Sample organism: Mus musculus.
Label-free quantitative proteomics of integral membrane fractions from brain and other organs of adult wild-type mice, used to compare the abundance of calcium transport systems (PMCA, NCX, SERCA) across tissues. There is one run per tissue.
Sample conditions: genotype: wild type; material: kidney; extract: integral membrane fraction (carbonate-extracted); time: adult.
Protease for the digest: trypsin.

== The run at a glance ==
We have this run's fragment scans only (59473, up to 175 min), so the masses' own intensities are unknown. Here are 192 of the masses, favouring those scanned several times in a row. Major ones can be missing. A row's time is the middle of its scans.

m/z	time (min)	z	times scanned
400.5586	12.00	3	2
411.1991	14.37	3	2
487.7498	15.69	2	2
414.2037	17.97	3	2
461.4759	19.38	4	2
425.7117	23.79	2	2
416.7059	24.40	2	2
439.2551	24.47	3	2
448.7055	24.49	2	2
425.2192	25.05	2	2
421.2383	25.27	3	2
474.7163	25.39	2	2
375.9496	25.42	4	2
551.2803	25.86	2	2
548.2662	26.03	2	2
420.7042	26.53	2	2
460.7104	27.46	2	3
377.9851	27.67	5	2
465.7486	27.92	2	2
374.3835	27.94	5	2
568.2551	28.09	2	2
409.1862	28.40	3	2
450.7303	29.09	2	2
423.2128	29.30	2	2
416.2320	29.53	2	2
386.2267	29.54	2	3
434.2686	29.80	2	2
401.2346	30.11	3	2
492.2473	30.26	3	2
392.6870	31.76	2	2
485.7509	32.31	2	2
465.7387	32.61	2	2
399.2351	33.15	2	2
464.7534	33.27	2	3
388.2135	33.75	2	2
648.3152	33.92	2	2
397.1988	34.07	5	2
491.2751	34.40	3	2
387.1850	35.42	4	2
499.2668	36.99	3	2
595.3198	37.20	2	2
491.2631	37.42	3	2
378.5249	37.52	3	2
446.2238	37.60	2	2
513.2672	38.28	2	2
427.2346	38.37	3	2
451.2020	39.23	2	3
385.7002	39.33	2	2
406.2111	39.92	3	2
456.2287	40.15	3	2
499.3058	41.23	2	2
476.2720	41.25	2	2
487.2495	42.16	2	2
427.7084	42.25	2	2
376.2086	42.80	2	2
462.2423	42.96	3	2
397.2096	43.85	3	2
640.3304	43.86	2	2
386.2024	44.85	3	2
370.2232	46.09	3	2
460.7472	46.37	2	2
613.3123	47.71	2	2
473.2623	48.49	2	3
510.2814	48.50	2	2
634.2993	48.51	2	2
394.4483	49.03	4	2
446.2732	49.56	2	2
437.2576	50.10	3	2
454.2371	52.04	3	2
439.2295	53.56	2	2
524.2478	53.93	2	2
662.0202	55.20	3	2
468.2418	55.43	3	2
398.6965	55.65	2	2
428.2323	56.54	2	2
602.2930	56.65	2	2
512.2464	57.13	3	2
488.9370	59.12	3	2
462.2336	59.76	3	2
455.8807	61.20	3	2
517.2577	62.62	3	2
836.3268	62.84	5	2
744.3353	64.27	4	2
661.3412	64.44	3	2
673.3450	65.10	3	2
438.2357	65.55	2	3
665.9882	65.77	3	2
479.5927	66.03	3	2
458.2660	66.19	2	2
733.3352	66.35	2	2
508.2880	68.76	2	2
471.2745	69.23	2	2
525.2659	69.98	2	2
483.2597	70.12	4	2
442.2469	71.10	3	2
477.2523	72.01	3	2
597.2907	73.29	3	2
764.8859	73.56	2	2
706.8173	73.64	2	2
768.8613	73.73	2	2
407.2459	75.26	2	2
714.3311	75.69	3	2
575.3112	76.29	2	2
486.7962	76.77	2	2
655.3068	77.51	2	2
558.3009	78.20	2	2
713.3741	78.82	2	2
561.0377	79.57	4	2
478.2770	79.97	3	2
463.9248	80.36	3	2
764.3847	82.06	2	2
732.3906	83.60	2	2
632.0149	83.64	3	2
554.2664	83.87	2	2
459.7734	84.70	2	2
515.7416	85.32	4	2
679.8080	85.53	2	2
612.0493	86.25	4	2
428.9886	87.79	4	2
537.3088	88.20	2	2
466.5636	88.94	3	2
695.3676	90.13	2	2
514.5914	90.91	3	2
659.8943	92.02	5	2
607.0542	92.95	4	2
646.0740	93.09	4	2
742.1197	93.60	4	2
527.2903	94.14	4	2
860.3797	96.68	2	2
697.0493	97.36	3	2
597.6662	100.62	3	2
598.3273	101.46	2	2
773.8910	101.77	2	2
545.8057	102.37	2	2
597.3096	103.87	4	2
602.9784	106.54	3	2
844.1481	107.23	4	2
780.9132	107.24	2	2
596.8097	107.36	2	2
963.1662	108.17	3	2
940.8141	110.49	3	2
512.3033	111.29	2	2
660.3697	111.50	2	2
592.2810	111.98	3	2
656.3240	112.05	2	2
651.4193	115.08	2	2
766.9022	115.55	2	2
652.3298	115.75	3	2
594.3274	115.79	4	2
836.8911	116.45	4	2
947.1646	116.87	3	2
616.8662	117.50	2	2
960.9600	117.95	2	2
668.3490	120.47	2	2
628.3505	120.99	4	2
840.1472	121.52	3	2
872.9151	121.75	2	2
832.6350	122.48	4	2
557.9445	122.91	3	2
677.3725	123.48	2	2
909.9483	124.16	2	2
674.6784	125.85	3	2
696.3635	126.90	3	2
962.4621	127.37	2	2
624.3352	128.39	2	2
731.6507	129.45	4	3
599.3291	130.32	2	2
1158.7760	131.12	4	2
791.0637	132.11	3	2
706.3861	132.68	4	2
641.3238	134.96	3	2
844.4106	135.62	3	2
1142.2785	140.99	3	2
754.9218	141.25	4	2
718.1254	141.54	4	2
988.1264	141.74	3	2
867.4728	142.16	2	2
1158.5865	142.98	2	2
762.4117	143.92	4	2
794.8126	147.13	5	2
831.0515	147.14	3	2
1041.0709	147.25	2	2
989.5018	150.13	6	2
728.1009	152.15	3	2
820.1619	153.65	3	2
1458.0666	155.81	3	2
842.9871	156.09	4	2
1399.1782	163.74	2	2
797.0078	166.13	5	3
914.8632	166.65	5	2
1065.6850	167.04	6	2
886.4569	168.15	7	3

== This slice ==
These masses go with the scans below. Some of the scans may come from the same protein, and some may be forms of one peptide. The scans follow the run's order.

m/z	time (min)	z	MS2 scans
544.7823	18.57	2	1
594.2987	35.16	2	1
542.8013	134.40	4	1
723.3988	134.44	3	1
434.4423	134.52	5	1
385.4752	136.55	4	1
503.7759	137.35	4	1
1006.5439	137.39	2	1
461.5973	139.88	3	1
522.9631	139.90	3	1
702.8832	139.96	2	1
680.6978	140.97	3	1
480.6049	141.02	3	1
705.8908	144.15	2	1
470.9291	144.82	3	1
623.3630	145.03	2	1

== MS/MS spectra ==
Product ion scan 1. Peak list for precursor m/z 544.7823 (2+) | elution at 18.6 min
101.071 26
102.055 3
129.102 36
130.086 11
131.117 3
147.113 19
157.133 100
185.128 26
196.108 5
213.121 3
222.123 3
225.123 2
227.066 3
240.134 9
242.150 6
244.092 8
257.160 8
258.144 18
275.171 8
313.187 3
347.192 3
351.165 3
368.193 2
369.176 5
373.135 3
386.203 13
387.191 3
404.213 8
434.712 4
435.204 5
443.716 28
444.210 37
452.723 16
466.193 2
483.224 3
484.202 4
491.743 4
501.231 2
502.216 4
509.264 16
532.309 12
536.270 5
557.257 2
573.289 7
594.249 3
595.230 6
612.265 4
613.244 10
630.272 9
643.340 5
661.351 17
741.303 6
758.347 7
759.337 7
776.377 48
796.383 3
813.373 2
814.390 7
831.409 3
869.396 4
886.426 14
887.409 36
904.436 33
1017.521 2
Assignments:
147.113  y1 +K
275.171  y2 +Q
404.213  y3 +E
532.309  y4 +K
661.351  y5 +E
776.377  y6 +D
904.436  y7 +Q
452.723  y7^2
1017.521  y8 +L
509.264  y8^2
185.128  b2 +AL
313.187  b3 +Q
557.257  b5 +DE
814.390  b7 +KE
129.102  y1-H2O
130.086  y1-NH3
257.160  y2-H2O
258.144  y2-NH3
386.203  y3-H2O
387.191  y3-NH3
643.340  y5-H2O
886.426  y7-H2O
887.409  y7-NH3
443.716  y7-H2O^2
444.210  y7-NH3^2
796.383  b7-H2O
157.133  a2
536.270  parent-NH3^2
242.150  internal LQ
244.092  internal QD
373.135  internal QDE
501.231  internal QDEK
502.216  internal DEKE
101.071  immonium Q
102.055  immonium E
Proposed sequence: ALQDEKEQK
Reliability: confident, 99%

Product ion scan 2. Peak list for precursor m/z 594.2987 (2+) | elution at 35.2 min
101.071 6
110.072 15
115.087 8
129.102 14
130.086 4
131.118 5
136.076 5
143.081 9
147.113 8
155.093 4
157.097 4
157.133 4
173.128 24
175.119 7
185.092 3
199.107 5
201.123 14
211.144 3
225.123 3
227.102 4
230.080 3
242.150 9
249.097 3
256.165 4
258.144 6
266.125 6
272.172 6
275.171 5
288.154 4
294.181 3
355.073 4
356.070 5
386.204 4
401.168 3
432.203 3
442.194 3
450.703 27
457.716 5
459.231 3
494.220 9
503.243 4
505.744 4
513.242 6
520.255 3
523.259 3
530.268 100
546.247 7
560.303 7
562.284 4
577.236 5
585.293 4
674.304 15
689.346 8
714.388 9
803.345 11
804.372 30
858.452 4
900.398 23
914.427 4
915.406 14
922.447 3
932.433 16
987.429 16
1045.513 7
Assignments:
147.113  y1 +K
275.171  y2 +Q
560.303  y4 +K(+27.99)E
689.346  y5 +E
804.372  y6 +D
932.433  y7 +Q
1045.513  y8 +L
523.259  y8^2
143.081  b2 +AA
256.165  b3 +L
129.102  y1-H2O
130.086  y1-NH3
258.144  y2-NH3
386.204  y3-H2O
914.427  y7-H2O
915.406  y7-NH3
457.716  y7-H2O^2
115.087  a2
585.293  parent-H2O^2
401.168  internal DEK(+27.99)
101.071  immonium Q
Proposed sequence: AALQDEK(+27.99)EQK
Reliability: probable, 90%

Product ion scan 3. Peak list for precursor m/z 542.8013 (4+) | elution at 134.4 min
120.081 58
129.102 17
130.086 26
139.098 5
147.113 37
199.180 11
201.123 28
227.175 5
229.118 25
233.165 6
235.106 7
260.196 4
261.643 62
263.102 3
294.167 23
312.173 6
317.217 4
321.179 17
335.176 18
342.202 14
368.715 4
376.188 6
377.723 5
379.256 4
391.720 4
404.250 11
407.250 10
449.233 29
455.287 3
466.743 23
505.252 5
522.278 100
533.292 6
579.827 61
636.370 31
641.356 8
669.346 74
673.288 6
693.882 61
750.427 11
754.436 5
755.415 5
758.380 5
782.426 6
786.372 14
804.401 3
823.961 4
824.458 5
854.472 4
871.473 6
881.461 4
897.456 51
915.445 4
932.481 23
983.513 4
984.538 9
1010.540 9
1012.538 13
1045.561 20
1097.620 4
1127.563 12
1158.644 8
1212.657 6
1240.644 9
Assignments:
147.113  y1 +K
260.196  y2 +I
317.217  y3 +G
404.250  y4 +S
533.292  y5 +E
932.481  y9
466.743  y9^2
1045.561  y10 +L
1158.644  y11 +L
579.827  y11^2
636.370  y12^2 +I
693.882  y13^2 +D
750.427  y14^2 +L
823.961  y15^2 +F
294.167  b2 +RH
407.250  b3 +L
522.278  b4 +D
261.643  b4^2
669.346  b5 +F
335.176  b5^2
782.426  b6 +L
391.720  b6^2
897.456  b7 +D
449.233  b7^2
1010.540  b8 +I
129.102  y1-H2O
130.086  y1-NH3
915.445  y9-NH3
505.252  b4-NH3
379.256  a3
754.436  a6
199.180  internal IL-CO
201.123  internal LD-CO
227.175  internal IL
229.118  internal LD
235.106  internal DF-CO
263.102  internal DF
342.202  internal LDI
376.188  internal LDF
455.287  internal LDIL
120.081  immonium F
824.458  y15^2 isotope
Proposed sequence: RHLDFLDILLGARDESGIK
Reliability: confident, 99%

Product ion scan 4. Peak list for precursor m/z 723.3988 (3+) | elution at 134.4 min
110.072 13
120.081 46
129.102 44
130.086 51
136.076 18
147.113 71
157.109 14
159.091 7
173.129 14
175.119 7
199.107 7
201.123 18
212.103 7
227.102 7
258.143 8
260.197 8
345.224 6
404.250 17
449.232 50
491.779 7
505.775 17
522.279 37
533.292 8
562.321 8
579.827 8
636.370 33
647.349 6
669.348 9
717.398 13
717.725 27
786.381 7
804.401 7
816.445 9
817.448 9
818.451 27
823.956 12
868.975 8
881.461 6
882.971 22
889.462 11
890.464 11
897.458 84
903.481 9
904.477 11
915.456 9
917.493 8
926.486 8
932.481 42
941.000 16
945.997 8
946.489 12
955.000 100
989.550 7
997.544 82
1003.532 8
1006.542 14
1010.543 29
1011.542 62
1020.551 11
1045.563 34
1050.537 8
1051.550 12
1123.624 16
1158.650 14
The same neutral mass as scan 3, in a different charge state and at about the same time. The peaks in common include scan 3's y4, y5, y9, y10, y11, y11^2, y12^2 and y15^2.
Assignments:
147.113  y1 +K
260.197  y2 +I
404.250  y4 +SG
533.292  y5 +E
932.481  y9
1045.563  y10 +L
1158.650  y11 +L
579.827  y11^2
636.370  y12^2 +I
823.956  y15^2 +FLD
1006.542  y18^2 +HLD
522.279  b4
669.348  b5 +F
897.458  b7 +LD
449.232  b7^2
1010.543  b8 +I
505.775  b8^2
1123.624  b9 +L
562.321  b9^2
818.451  b14^2
882.971  b15^2 +E
926.486  b16^2 +S
955.000  b17^2 +G
1011.542  b18^2 +I
129.102  y1-H2O
130.086  y1-NH3
258.143  y5-H2O^2
915.456  y9-NH3
997.544  y18-H2O^2
945.997  b17-H2O^2
946.489  b17-NH3^2
717.398  parent-H2O^3
717.725  parent-NH3^3
110.072  immonium H
120.081  immonium F
Proposed sequence: RHLDFLDILLGARDESGIK
Reliability: confident, 99%

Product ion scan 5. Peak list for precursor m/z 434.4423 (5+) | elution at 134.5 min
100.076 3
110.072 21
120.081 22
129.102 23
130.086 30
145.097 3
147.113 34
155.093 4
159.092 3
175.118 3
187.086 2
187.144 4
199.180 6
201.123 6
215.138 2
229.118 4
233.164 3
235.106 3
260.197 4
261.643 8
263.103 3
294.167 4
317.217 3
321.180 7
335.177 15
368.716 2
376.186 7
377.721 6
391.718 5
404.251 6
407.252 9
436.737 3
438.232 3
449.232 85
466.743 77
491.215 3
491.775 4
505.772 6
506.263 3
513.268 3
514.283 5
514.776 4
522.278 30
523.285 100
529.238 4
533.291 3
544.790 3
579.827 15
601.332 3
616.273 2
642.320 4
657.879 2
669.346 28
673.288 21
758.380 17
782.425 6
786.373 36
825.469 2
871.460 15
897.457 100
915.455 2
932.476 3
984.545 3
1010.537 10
The same neutral mass as scan 4, in a different charge state and at about the same time. Recurring here: that scan's b8, b8^2, y1, y2, y4, y5, y9 and y11^2.
Assignments:
147.113  y1 +K
260.197  y2 +I
317.217  y3 +G
404.251  y4 +S
533.291  y5 +E
438.232  y8^2 +ARD
932.476  y9 +G
466.743  y9^2
523.285  y10^2 +L
579.827  y11^2 +L
294.167  b2 +RH
407.252  b3 +L
522.278  b4 +D
261.643  b4^2
669.346  b5 +F
335.177  b5^2
782.425  b6 +L
391.718  b6^2
897.457  b7 +D
449.232  b7^2
1010.537  b8 +I
505.772  b8^2
129.102  y1-H2O
130.086  y1-NH3
915.455  y9-NH3
514.283  y10-H2O^2
514.776  y10-NH3^2
201.123  internal LD-CO
229.118  internal LD
235.106  internal DF-CO
263.103  internal DF
376.186  internal LDF
491.215  internal DFLD
110.072  immonium H
120.081  immonium F
Proposed sequence: RHLDFLDILLGARDESGIK
Reliability: confident, 99%

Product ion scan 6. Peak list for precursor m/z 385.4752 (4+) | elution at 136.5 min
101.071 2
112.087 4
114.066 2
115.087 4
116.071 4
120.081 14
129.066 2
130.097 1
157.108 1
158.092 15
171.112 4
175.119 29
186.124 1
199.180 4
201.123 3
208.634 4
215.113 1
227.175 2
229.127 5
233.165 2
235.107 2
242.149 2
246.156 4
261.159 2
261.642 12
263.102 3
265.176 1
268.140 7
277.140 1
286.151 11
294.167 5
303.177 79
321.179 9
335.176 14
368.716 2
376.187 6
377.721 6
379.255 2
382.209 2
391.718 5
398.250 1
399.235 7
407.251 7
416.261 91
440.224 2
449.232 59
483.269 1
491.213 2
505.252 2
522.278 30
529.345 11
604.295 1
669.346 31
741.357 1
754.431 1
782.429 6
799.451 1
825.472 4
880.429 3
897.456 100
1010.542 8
Against scan 4, the neutral mass is about 629.30 Da lighter. The peaks in common include scan 4's b4, b5, b7, b7^2 and b8. Moved by the same mass, divided by the ion's charge: that scan's y9 to 303.177 (y3 here), y10 to 416.261 (y4 here), y11 to 529.345 (y5 here), y11^2 to 265.176 (y5^2 here).
Assignments:
175.119  y1 +R
246.156  y2 +A
303.177  y3 +G
416.261  y4 +L
208.634  y4^2
529.345  y5 +L
265.176  y5^2
294.167  b2 +RH
407.251  b3 +L
522.278  b4 +D
261.642  b4^2
669.346  b5 +F
335.176  b5^2
782.429  b6 +L
391.718  b6^2
897.456  b7 +D
449.232  b7^2
1010.542  b8 +I
157.108  y1-H2O
158.092  y1-NH3
229.127  y2-NH3
286.151  y3-NH3
398.250  y4-H2O
399.235  y4-NH3
277.140  b2-NH3
505.252  b4-NH3
880.429  b7-NH3
440.224  b7-H2O^2
379.255  a3
754.431  a6
101.071  internal GA-CO
129.066  internal GA
171.112  internal LG
199.180  internal IL-CO
227.175  internal IL
233.165  internal FL-CO
235.107  internal DF-CO
242.149  internal LGA
261.159  internal FL
263.102  internal DF
376.187  internal LDF
491.213  internal DFLD
112.087  immonium R-NH3
120.081  immonium F
Proposed sequence: RHLDFLDILLGAR
Reliability: confident, 99%

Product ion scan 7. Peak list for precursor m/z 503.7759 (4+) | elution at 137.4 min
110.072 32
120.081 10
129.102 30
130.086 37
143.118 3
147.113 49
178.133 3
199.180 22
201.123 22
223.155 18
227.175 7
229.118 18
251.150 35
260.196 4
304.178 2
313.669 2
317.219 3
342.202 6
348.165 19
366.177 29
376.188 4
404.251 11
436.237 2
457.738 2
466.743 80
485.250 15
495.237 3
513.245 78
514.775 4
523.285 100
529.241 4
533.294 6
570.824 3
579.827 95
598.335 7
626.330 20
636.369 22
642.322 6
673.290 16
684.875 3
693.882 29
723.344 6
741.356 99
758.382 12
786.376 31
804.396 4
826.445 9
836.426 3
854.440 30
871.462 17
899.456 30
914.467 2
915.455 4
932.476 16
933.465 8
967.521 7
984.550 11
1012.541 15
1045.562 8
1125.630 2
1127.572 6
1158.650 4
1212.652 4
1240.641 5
Compared with scan 4, the neutral mass is about 156.10 Da lighter. The peaks in common include that scan's y2, y4, y5, y9, y10, y11, y11^2 and y12^2. Shifted by that mass: scan 4's b4 to 366.177 (b3 here), b5 to 513.245 (b4 here), b7 to 741.356 (b6 here), b8 to 854.440 (b7 here), b9 to 967.521 (b8 here).
Assignments:
147.113  y1 +K
260.196  y2 +I
317.219  y3 +G
404.251  y4 +S
533.294  y5 +E
932.476  y9
466.743  y9^2
1045.562  y10 +L
523.285  y10^2
1158.650  y11 +L
579.827  y11^2
636.369  y12^2 +I
693.882  y13^2 +D
251.150  b2 +HL
366.177  b3 +D
513.245  b4 +F
626.330  b5 +L
313.669  b5^2
741.356  b6 +D
854.440  b7 +I
967.521  b8 +L
129.102  y1-H2O
130.086  y1-NH3
914.467  y9-H2O
915.455  y9-NH3
457.738  y9-H2O^2
514.775  y10-NH3^2
570.824  y11-H2O^2
684.875  y13-H2O^2
348.165  b3-H2O
495.237  b4-H2O
723.344  b6-H2O
836.426  b7-H2O
223.155  a2
485.250  a4
598.335  a5
826.445  a7
199.180  internal IL-CO
201.123  internal LD-CO
227.175  internal IL
229.118  internal LD
342.202  internal LDI
376.188  internal LDF
110.072  immonium H
120.081  immonium F
Proposed sequence: HLDFLDILLGARDESGIK
Reliability: confident, 99%

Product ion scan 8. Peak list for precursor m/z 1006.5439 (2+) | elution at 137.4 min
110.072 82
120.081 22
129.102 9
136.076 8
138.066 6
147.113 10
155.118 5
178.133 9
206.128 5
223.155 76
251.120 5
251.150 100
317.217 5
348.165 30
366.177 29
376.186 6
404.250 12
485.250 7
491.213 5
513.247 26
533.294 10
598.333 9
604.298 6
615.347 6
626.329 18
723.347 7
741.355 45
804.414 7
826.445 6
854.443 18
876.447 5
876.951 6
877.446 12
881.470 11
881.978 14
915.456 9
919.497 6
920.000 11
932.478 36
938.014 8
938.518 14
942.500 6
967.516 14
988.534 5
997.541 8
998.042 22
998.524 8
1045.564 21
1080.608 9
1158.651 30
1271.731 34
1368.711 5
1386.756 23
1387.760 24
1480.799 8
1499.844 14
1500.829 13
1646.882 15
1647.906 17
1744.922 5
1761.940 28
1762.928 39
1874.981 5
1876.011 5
The same neutral mass as scan 7, in a different charge state and at about the same time. Recurring here: that scan's b8, y1, y3, y4, y5, y9, y10 and y11.
Assignments:
147.113  y1 +K
317.217  y3 +GI
404.250  y4 +S
533.294  y5 +E
804.414  y7 +RD
932.478  y9 +GA
1045.564  y10 +L
1158.651  y11 +L
1271.731  y12 +I
1386.756  y13 +D
1499.844  y14 +L
1761.940  y16 +DF
881.470  y16^2
938.014  y17^2 +L
251.150  b2 +HL
366.177  b3 +D
513.247  b4 +F
626.329  b5 +L
741.355  b6 +D
854.443  b7 +I
967.516  b8 +L
1080.608  b9 +L
876.951  b16^2
129.102  y1-H2O
915.456  y9-NH3
1744.922  y16-NH3
348.165  b3-H2O
723.347  b6-H2O
223.155  a2
485.250  a4
598.333  a5
826.445  a7
997.541  parent-H2O^2
376.186  internal LDF
491.213  internal DFLD
110.072  immonium H
120.081  immonium F
877.446  b16^2 isotope
881.978  y16^2 isotope
938.518  y17^2 isotope
1387.760  y13 isotope
1762.928  y16 isotope
Proposed sequence: HLDFLDILLGARDESGIK
Reliability: confident, 99%

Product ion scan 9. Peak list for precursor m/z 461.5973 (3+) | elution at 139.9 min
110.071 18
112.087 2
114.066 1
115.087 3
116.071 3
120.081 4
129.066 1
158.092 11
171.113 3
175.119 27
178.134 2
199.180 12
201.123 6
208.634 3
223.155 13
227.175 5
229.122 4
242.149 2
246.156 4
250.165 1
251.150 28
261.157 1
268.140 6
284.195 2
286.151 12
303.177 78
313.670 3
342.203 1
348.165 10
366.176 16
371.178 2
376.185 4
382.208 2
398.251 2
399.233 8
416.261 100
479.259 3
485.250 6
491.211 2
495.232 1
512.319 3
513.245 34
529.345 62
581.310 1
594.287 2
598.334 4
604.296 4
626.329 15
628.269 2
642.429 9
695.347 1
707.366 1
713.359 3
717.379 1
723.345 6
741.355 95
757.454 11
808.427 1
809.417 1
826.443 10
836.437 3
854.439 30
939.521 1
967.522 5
Compared with scan 6, this peptide measures about 156.10 Da lighter. The peaks in common include that scan's y1, y2, y3, y4, y4^2 and y5. Shifted by that mass, divided by the ion's charge: scan 6's b3 to 251.150 (b2 here), b4 to 366.176 (b3 here), b5 to 513.245 (b4 here), b6 to 626.329 (b5 here), b6^2 to 313.670 (b5^2 here).
Assignments:
175.119  y1 +R
246.156  y2 +A
303.177  y3 +G
416.261  y4 +L
208.634  y4^2
529.345  y5 +L
642.429  y6 +I
757.454  y7 +D
251.150  b2 +HL
366.176  b3 +D
513.245  b4 +F
626.329  b5 +L
313.670  b5^2
741.355  b6 +D
371.178  b6^2
854.439  b7 +I
967.522  b8 +L
158.092  y1-NH3
286.151  y3-NH3
398.251  y4-H2O
399.233  y4-NH3
512.319  y5-NH3
348.165  b3-H2O
495.232  b4-H2O
723.345  b6-H2O
836.437  b7-H2O
223.155  a2
485.250  a4
598.334  a5
713.359  a6
826.443  a7
939.521  a8
129.066  internal GA
171.113  internal LG
199.180  internal IL-CO
227.175  internal IL
242.149  internal LGA
261.157  internal FL
284.195  internal LLG
342.203  internal LDI
376.185  internal LDF
491.211  internal DFLD
110.071  immonium H
112.087  immonium R-NH3
120.081  immonium F
Proposed sequence: HLDFLDILLGAR
Reliability: confident, 99%

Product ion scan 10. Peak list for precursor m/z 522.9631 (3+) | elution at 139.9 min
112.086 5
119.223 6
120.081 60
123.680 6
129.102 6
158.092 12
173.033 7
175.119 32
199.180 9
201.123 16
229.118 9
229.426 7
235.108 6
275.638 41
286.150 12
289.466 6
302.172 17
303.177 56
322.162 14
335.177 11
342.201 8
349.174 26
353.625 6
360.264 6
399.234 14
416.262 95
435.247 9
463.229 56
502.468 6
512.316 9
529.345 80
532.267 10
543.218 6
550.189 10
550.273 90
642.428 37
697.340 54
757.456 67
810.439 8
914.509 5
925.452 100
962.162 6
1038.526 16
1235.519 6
Against scan 6, the neutral mass is about 28.00 Da heavier. The peaks in common include that scan's y1, y3, y4 and y5. Shifted by that mass, divided by the ion's charge: that scan's b2 to 322.162, b3 to 435.247, b4 to 550.273, b4^2 to 275.638, b5 to 697.340.
Assignments:
175.119  y1 +R
303.177  y3 +GA
416.262  y4 +L
529.345  y5 +L
642.428  y6 +I
757.456  y7 +D
322.162  b2 +(+27.99)-RH
435.247  b3 +L
550.273  b4 +D
275.638  b4^2
697.340  b5 +F
349.174  b5^2
925.452  b7 +LD
463.229  b7^2
1038.526  b8 +I
158.092  y1-NH3
286.150  y3-NH3
399.234  y4-NH3
512.316  y5-NH3
532.267  b4-H2O
201.123  internal LD-CO
229.118  internal LD
342.201  internal LDI
112.086  immonium R-NH3
120.081  immonium F
Proposed sequence: (+27.99)-RHLDFLDILLGAR
Reliability: probable, 90%

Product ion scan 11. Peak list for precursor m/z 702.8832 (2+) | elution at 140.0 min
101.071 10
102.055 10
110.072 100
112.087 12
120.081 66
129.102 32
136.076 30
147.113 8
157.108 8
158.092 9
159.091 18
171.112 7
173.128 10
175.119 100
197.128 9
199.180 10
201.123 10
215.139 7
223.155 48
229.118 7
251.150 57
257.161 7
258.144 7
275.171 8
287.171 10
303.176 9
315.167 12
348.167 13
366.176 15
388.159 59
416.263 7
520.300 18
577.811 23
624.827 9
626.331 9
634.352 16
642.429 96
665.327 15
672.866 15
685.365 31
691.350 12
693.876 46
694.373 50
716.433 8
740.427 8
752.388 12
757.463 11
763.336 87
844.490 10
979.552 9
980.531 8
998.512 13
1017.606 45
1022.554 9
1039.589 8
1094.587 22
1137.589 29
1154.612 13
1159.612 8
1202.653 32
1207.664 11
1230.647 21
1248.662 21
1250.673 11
Relative to scan 9, this peptide measures about 21.98 Da heavier. Recurring here: that scan's b2, y1, y3, y4, y6 and y7. Shifted by that mass: scan 9's b3 to 388.159, b6 to 763.336.
Assignments:
175.119  y1 +R
303.176  y3 +GA
416.263  y4 +L
642.429  y6 +IL
757.463  y7 +D
1017.606  y9 +FL
1154.612  y10 +D(+21.98)
577.811  y10^2
634.352  y11^2 +L
251.150  b2 +HL
388.159  b3 +D(+21.98)
763.336  b6 +FLD
1159.612  b10
1230.647  b11 +A
157.108  y1-H2O
158.092  y1-NH3
740.427  y7-NH3
1137.589  y10-NH3
1250.673  y11-NH3
223.155  a2
1202.653  a11
693.876  parent-H2O^2
694.373  parent-NH3^2
171.112  internal LG
201.123  internal LD-CO
229.118  internal LD
110.072  immonium H
112.087  immonium R-NH3
120.081  immonium F
Proposed sequence: HLDFLDILLGAR with a sodium ion in place of a proton (+21.982 Da) (unlocalised)
Reliability: probable, 90%

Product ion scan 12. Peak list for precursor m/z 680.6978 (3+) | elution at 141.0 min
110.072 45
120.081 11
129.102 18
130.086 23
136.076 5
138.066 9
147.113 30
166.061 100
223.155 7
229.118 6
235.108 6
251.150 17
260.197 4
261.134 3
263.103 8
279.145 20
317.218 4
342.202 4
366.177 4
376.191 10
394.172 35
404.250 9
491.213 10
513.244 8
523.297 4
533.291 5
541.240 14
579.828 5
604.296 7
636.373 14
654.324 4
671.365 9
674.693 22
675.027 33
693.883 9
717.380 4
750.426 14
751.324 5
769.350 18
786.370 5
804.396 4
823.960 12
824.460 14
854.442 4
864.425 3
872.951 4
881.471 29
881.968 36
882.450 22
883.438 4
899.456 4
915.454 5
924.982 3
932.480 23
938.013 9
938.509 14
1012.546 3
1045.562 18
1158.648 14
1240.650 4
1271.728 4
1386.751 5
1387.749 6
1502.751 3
Against scan 7, the neutral mass is about 28.00 Da heavier. Recurring here: that scan's y4, y5, y9, y10, y11, y11^2, y12^2 and y13^2. Moved by the same mass: that scan's b2 to 279.145, b3 to 394.172, b4 to 541.240, b5 to 654.324, b6 to 769.350.
Assignments:
147.113  y1 +K
260.197  y2 +I
317.218  y3 +G
404.250  y4 +S
533.291  y5 +E
932.480  y9
1045.562  y10 +L
1158.648  y11 +L
579.828  y11^2
1271.728  y12 +I
636.373  y12^2
1386.751  y13 +D
693.883  y13^2
750.426  y14^2 +L
823.960  y15^2 +F
881.471  y16^2 +D
938.013  y17^2 +L
166.061  b1 +(+27.99)-H
279.145  b2 +L
394.172  b3 +D
541.240  b4 +F
654.324  b5 +L
769.350  b6 +D
129.102  y1-H2O
130.086  y1-NH3
915.454  y9-NH3
872.951  y16-NH3^2
261.134  b2-H2O
864.425  b7-H2O
138.066  a1
251.150  a2
366.177  a3
513.244  a4
674.693  parent-H2O^3
675.027  parent-NH3^3
229.118  internal LD
235.108  internal DF-CO
263.103  internal DF
342.202  internal LDI
491.213  internal DFLD
110.072  immonium H
120.081  immonium F
824.460  y15^2 isotope
881.968  y16^2 isotope
938.509  y17^2 isotope
1387.749  y13 isotope
Proposed sequence: (+27.99)-HLDFLDILLGARDESGIK
Reliability: probable, 90%

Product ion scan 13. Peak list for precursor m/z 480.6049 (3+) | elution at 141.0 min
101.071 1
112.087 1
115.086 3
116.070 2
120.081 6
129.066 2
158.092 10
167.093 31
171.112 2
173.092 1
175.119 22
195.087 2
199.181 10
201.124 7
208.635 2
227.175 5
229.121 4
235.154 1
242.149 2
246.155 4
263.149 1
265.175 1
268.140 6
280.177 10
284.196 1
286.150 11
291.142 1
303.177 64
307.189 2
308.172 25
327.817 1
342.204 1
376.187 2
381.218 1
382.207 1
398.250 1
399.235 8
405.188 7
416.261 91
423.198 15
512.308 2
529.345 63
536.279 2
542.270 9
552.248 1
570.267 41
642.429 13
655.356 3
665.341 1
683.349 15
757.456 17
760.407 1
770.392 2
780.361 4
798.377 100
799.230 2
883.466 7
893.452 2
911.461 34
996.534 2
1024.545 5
Relative to scan 9, this peptide measures about 57.02 Da heavier. Shared peaks include scan 9's y1, y2, y3, y4, y4^2, y5, y6 and y7. Moved by the same mass: scan 9's b2 to 308.172, b3 to 423.198, b4 to 570.267, b5 to 683.349, b6 to 798.377.
Assignments:
175.119  y1 +R
246.155  y2 +A
303.177  y3 +G
416.261  y4 +L
208.635  y4^2
529.345  y5 +L
265.175  y5^2
642.429  y6 +I
757.456  y7 +D
308.172  b2 +H(+57.02)L
423.198  b3 +D
570.267  b4 +F
683.349  b5 +L
798.377  b6 +D
911.461  b7 +I
1024.545  b8 +L
158.092  y1-NH3
286.150  y3-NH3
398.250  y4-H2O
399.235  y4-NH3
405.188  b3-H2O
665.341  b5-H2O
780.361  b6-H2O
893.452  b7-H2O
167.093  a1
280.177  a2
542.270  a4
655.356  a5
883.466  a7
101.071  internal GA-CO
129.066  internal GA
171.112  internal LG
199.181  internal IL-CO
227.175  internal IL
242.149  internal LGA
284.196  internal LLG
342.204  internal LDI
376.187  internal LDF
112.087  immonium R-NH3
120.081  immonium F
Proposed sequence: H(+57.02)LDFLDILLGAR
Reliability: possible, 50%
Also possible: (+57.02)-HLDFLDILLGAR - unlikely, 35%
The doubt is over which residue is modified.

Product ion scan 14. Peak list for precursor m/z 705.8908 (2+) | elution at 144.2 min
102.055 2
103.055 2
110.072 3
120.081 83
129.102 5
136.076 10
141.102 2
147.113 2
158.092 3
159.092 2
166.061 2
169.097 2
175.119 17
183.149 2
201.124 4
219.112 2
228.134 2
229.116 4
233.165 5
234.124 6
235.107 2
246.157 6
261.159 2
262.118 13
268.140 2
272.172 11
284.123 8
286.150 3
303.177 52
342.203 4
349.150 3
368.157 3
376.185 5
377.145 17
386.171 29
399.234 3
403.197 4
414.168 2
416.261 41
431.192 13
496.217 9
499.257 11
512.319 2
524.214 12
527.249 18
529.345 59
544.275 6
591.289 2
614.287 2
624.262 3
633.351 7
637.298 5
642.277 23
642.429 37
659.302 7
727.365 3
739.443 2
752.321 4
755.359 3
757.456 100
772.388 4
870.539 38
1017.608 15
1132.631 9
Relative to scan 9, this peptide measures about 28.00 Da heavier. Shared peaks include that scan's y1, y2, y3, y4, y5, y6 and y7.
Assignments:
175.119  y1 +R
246.157  y2 +A
303.177  y3 +G
416.261  y4 +L
529.345  y5 +L
642.429  y6 +I
757.456  y7 +D
870.539  y8 +L
1017.608  y9 +F
1132.631  y10 +D
166.061  b1 +(+27.99)-H
158.092  y1-NH3
286.150  y3-NH3
399.234  y4-NH3
512.319  y5-NH3
739.443  y7-H2O
201.124  internal LD-CO
229.116  internal LD
233.165  internal FL-CO
261.159  internal FL
342.203  internal LDI
376.185  internal LDF
110.072  immonium H
120.081  immonium F
Proposed sequence: (+27.99)-HLDFLDILLGAR
Reliability: probable, 90%

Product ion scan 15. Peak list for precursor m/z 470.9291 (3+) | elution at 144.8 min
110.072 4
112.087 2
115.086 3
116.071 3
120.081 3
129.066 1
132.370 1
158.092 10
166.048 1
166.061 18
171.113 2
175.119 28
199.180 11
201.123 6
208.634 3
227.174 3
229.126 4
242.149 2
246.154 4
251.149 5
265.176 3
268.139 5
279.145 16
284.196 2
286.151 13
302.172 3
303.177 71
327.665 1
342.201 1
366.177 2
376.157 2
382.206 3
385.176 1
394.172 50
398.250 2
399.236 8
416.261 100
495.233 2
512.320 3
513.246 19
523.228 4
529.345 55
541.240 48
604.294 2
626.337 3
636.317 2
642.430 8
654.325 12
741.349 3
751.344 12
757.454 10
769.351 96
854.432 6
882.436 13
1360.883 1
The same neutral mass as scan 14, at another charge. Recurring here: scan 14's b1, y1, y2, y3, y4, y5, y6 and y7.
Assignments:
175.119  y1 +R
246.154  y2 +A
303.177  y3 +G
416.261  y4 +L
208.634  y4^2
529.345  y5 +L
265.176  y5^2
642.430  y6 +I
757.454  y7 +D
166.061  b1 +(+27.99)-H
279.145  b2 +L
394.172  b3 +D
541.240  b4 +F
654.325  b5 +L
327.665  b5^2
769.351  b6 +D
385.176  b6^2
882.436  b7 +I
158.092  y1-NH3
229.126  y2-NH3
286.151  y3-NH3
398.250  y4-H2O
399.236  y4-NH3
512.320  y5-NH3
376.157  b3-H2O
523.228  b4-H2O
636.317  b5-H2O
751.344  b6-H2O
251.149  a2
366.177  a3
513.246  a4
129.066  internal GA
171.113  internal LG
199.180  internal IL-CO
227.174  internal IL
242.149  internal LGA
284.196  internal LLG
342.201  internal LDI
110.072  immonium H
112.087  immonium R-NH3
120.081  immonium F
Proposed sequence: (+27.99)-HLDFLDILLGAR
Reliability: probable, 90%

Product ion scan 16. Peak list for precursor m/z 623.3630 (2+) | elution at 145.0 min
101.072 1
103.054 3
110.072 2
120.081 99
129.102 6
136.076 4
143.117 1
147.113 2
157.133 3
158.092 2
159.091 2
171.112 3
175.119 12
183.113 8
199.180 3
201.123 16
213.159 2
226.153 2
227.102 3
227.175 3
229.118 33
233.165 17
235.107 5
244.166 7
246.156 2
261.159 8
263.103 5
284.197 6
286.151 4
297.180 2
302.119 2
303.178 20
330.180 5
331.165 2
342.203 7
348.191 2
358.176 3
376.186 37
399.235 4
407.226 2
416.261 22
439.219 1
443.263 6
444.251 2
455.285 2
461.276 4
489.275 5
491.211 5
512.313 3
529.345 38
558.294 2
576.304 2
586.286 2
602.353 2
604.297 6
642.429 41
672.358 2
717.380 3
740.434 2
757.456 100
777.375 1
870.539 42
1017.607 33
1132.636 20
Relative to scan 9, this peptide measures about 137.06 Da lighter. Recurring here: that scan's y1, y2, y3, y4, y5, y6 and y7. Shifted by that mass: scan 9's b3 to 229.118 (b2 here), b4 to 376.186 (b3 here), b5 to 489.275 (b4 here), b6 to 604.297 (b5 here), b7 to 717.380 (b6 here).
Assignments:
175.119  y1 +R
246.156  y2 +A
303.178  y3 +G
416.261  y4 +L
529.345  y5 +L
642.429  y6 +I
757.456  y7 +D
870.539  y8 +L
1017.607  y9 +F
1132.636  y10 +D
229.118  b2 +LD
376.186  b3 +F
489.275  b4 +L
604.297  b5 +D
717.380  b6 +I
158.092  y1-NH3
286.151  y3-NH3
399.235  y4-NH3
512.313  y5-NH3
740.434  y7-NH3
358.176  b3-H2O
586.286  b5-H2O
201.123  a2
348.191  a3
461.276  a4
576.304  a5
143.117  internal LG-CO
171.112  internal LG
199.180  internal IL-CO
227.175  internal IL
233.165  internal FL-CO
235.107  internal DF-CO
261.159  internal FL
263.103  internal DF
284.197  internal LLG
342.203  internal LDI
455.285  internal LDIL
491.211  internal DFLD
120.081  immonium F
Proposed sequence: LDFLDILLGAR
Reliability: confident, 99%

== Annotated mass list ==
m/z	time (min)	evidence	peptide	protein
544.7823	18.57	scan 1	ALQDEKEQK	Cyp4b1
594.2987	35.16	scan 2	AALQDEK(+27.99)EQK	Cyp4b1
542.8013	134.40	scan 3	RHLDFLDILLGARDESGIK	Cyp4b1
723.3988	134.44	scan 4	RHLDFLDILLGARDESGIK	Cyp4b1
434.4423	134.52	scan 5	RHLDFLDILLGARDESGIK	Cyp4b1
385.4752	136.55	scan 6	RHLDFLDILLGAR	Cyp4b1
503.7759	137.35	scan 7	HLDFLDILLGARDESGIK	Cyp4b1
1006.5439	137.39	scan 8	HLDFLDILLGARDESGIK	Cyp4b1
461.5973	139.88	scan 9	HLDFLDILLGAR	Cyp4b1
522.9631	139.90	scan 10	(+27.99)-RHLDFLDILLGAR	Cyp4b1
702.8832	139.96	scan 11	HLDFLDILLGAR with a sodium ion in place of a proton (+21.982 Da); the site is not settled	Cyp4b1
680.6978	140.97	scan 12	(+27.99)-HLDFLDILLGARDESGIK	Cyp4b1
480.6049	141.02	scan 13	H(+57.02)LDFLDILLGAR (site uncertain)	Cyp4b1
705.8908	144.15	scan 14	(+27.99)-HLDFLDILLGAR	Cyp4b1
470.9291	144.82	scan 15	(+27.99)-HLDFLDILLGAR	Cyp4b1
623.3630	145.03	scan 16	LDFLDILLGAR	Cyp4b1

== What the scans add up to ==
- Scans 1, 2, 3, 4, 5, 6, 7, 8, 9, 10, 11, 12, 13, 14, 15 and 16: 7 peptides of Cytochrome P450 4B1 (Cyp4b1, Q64462). These scans cover residues 266-275 and 281-299 of its 511 residues.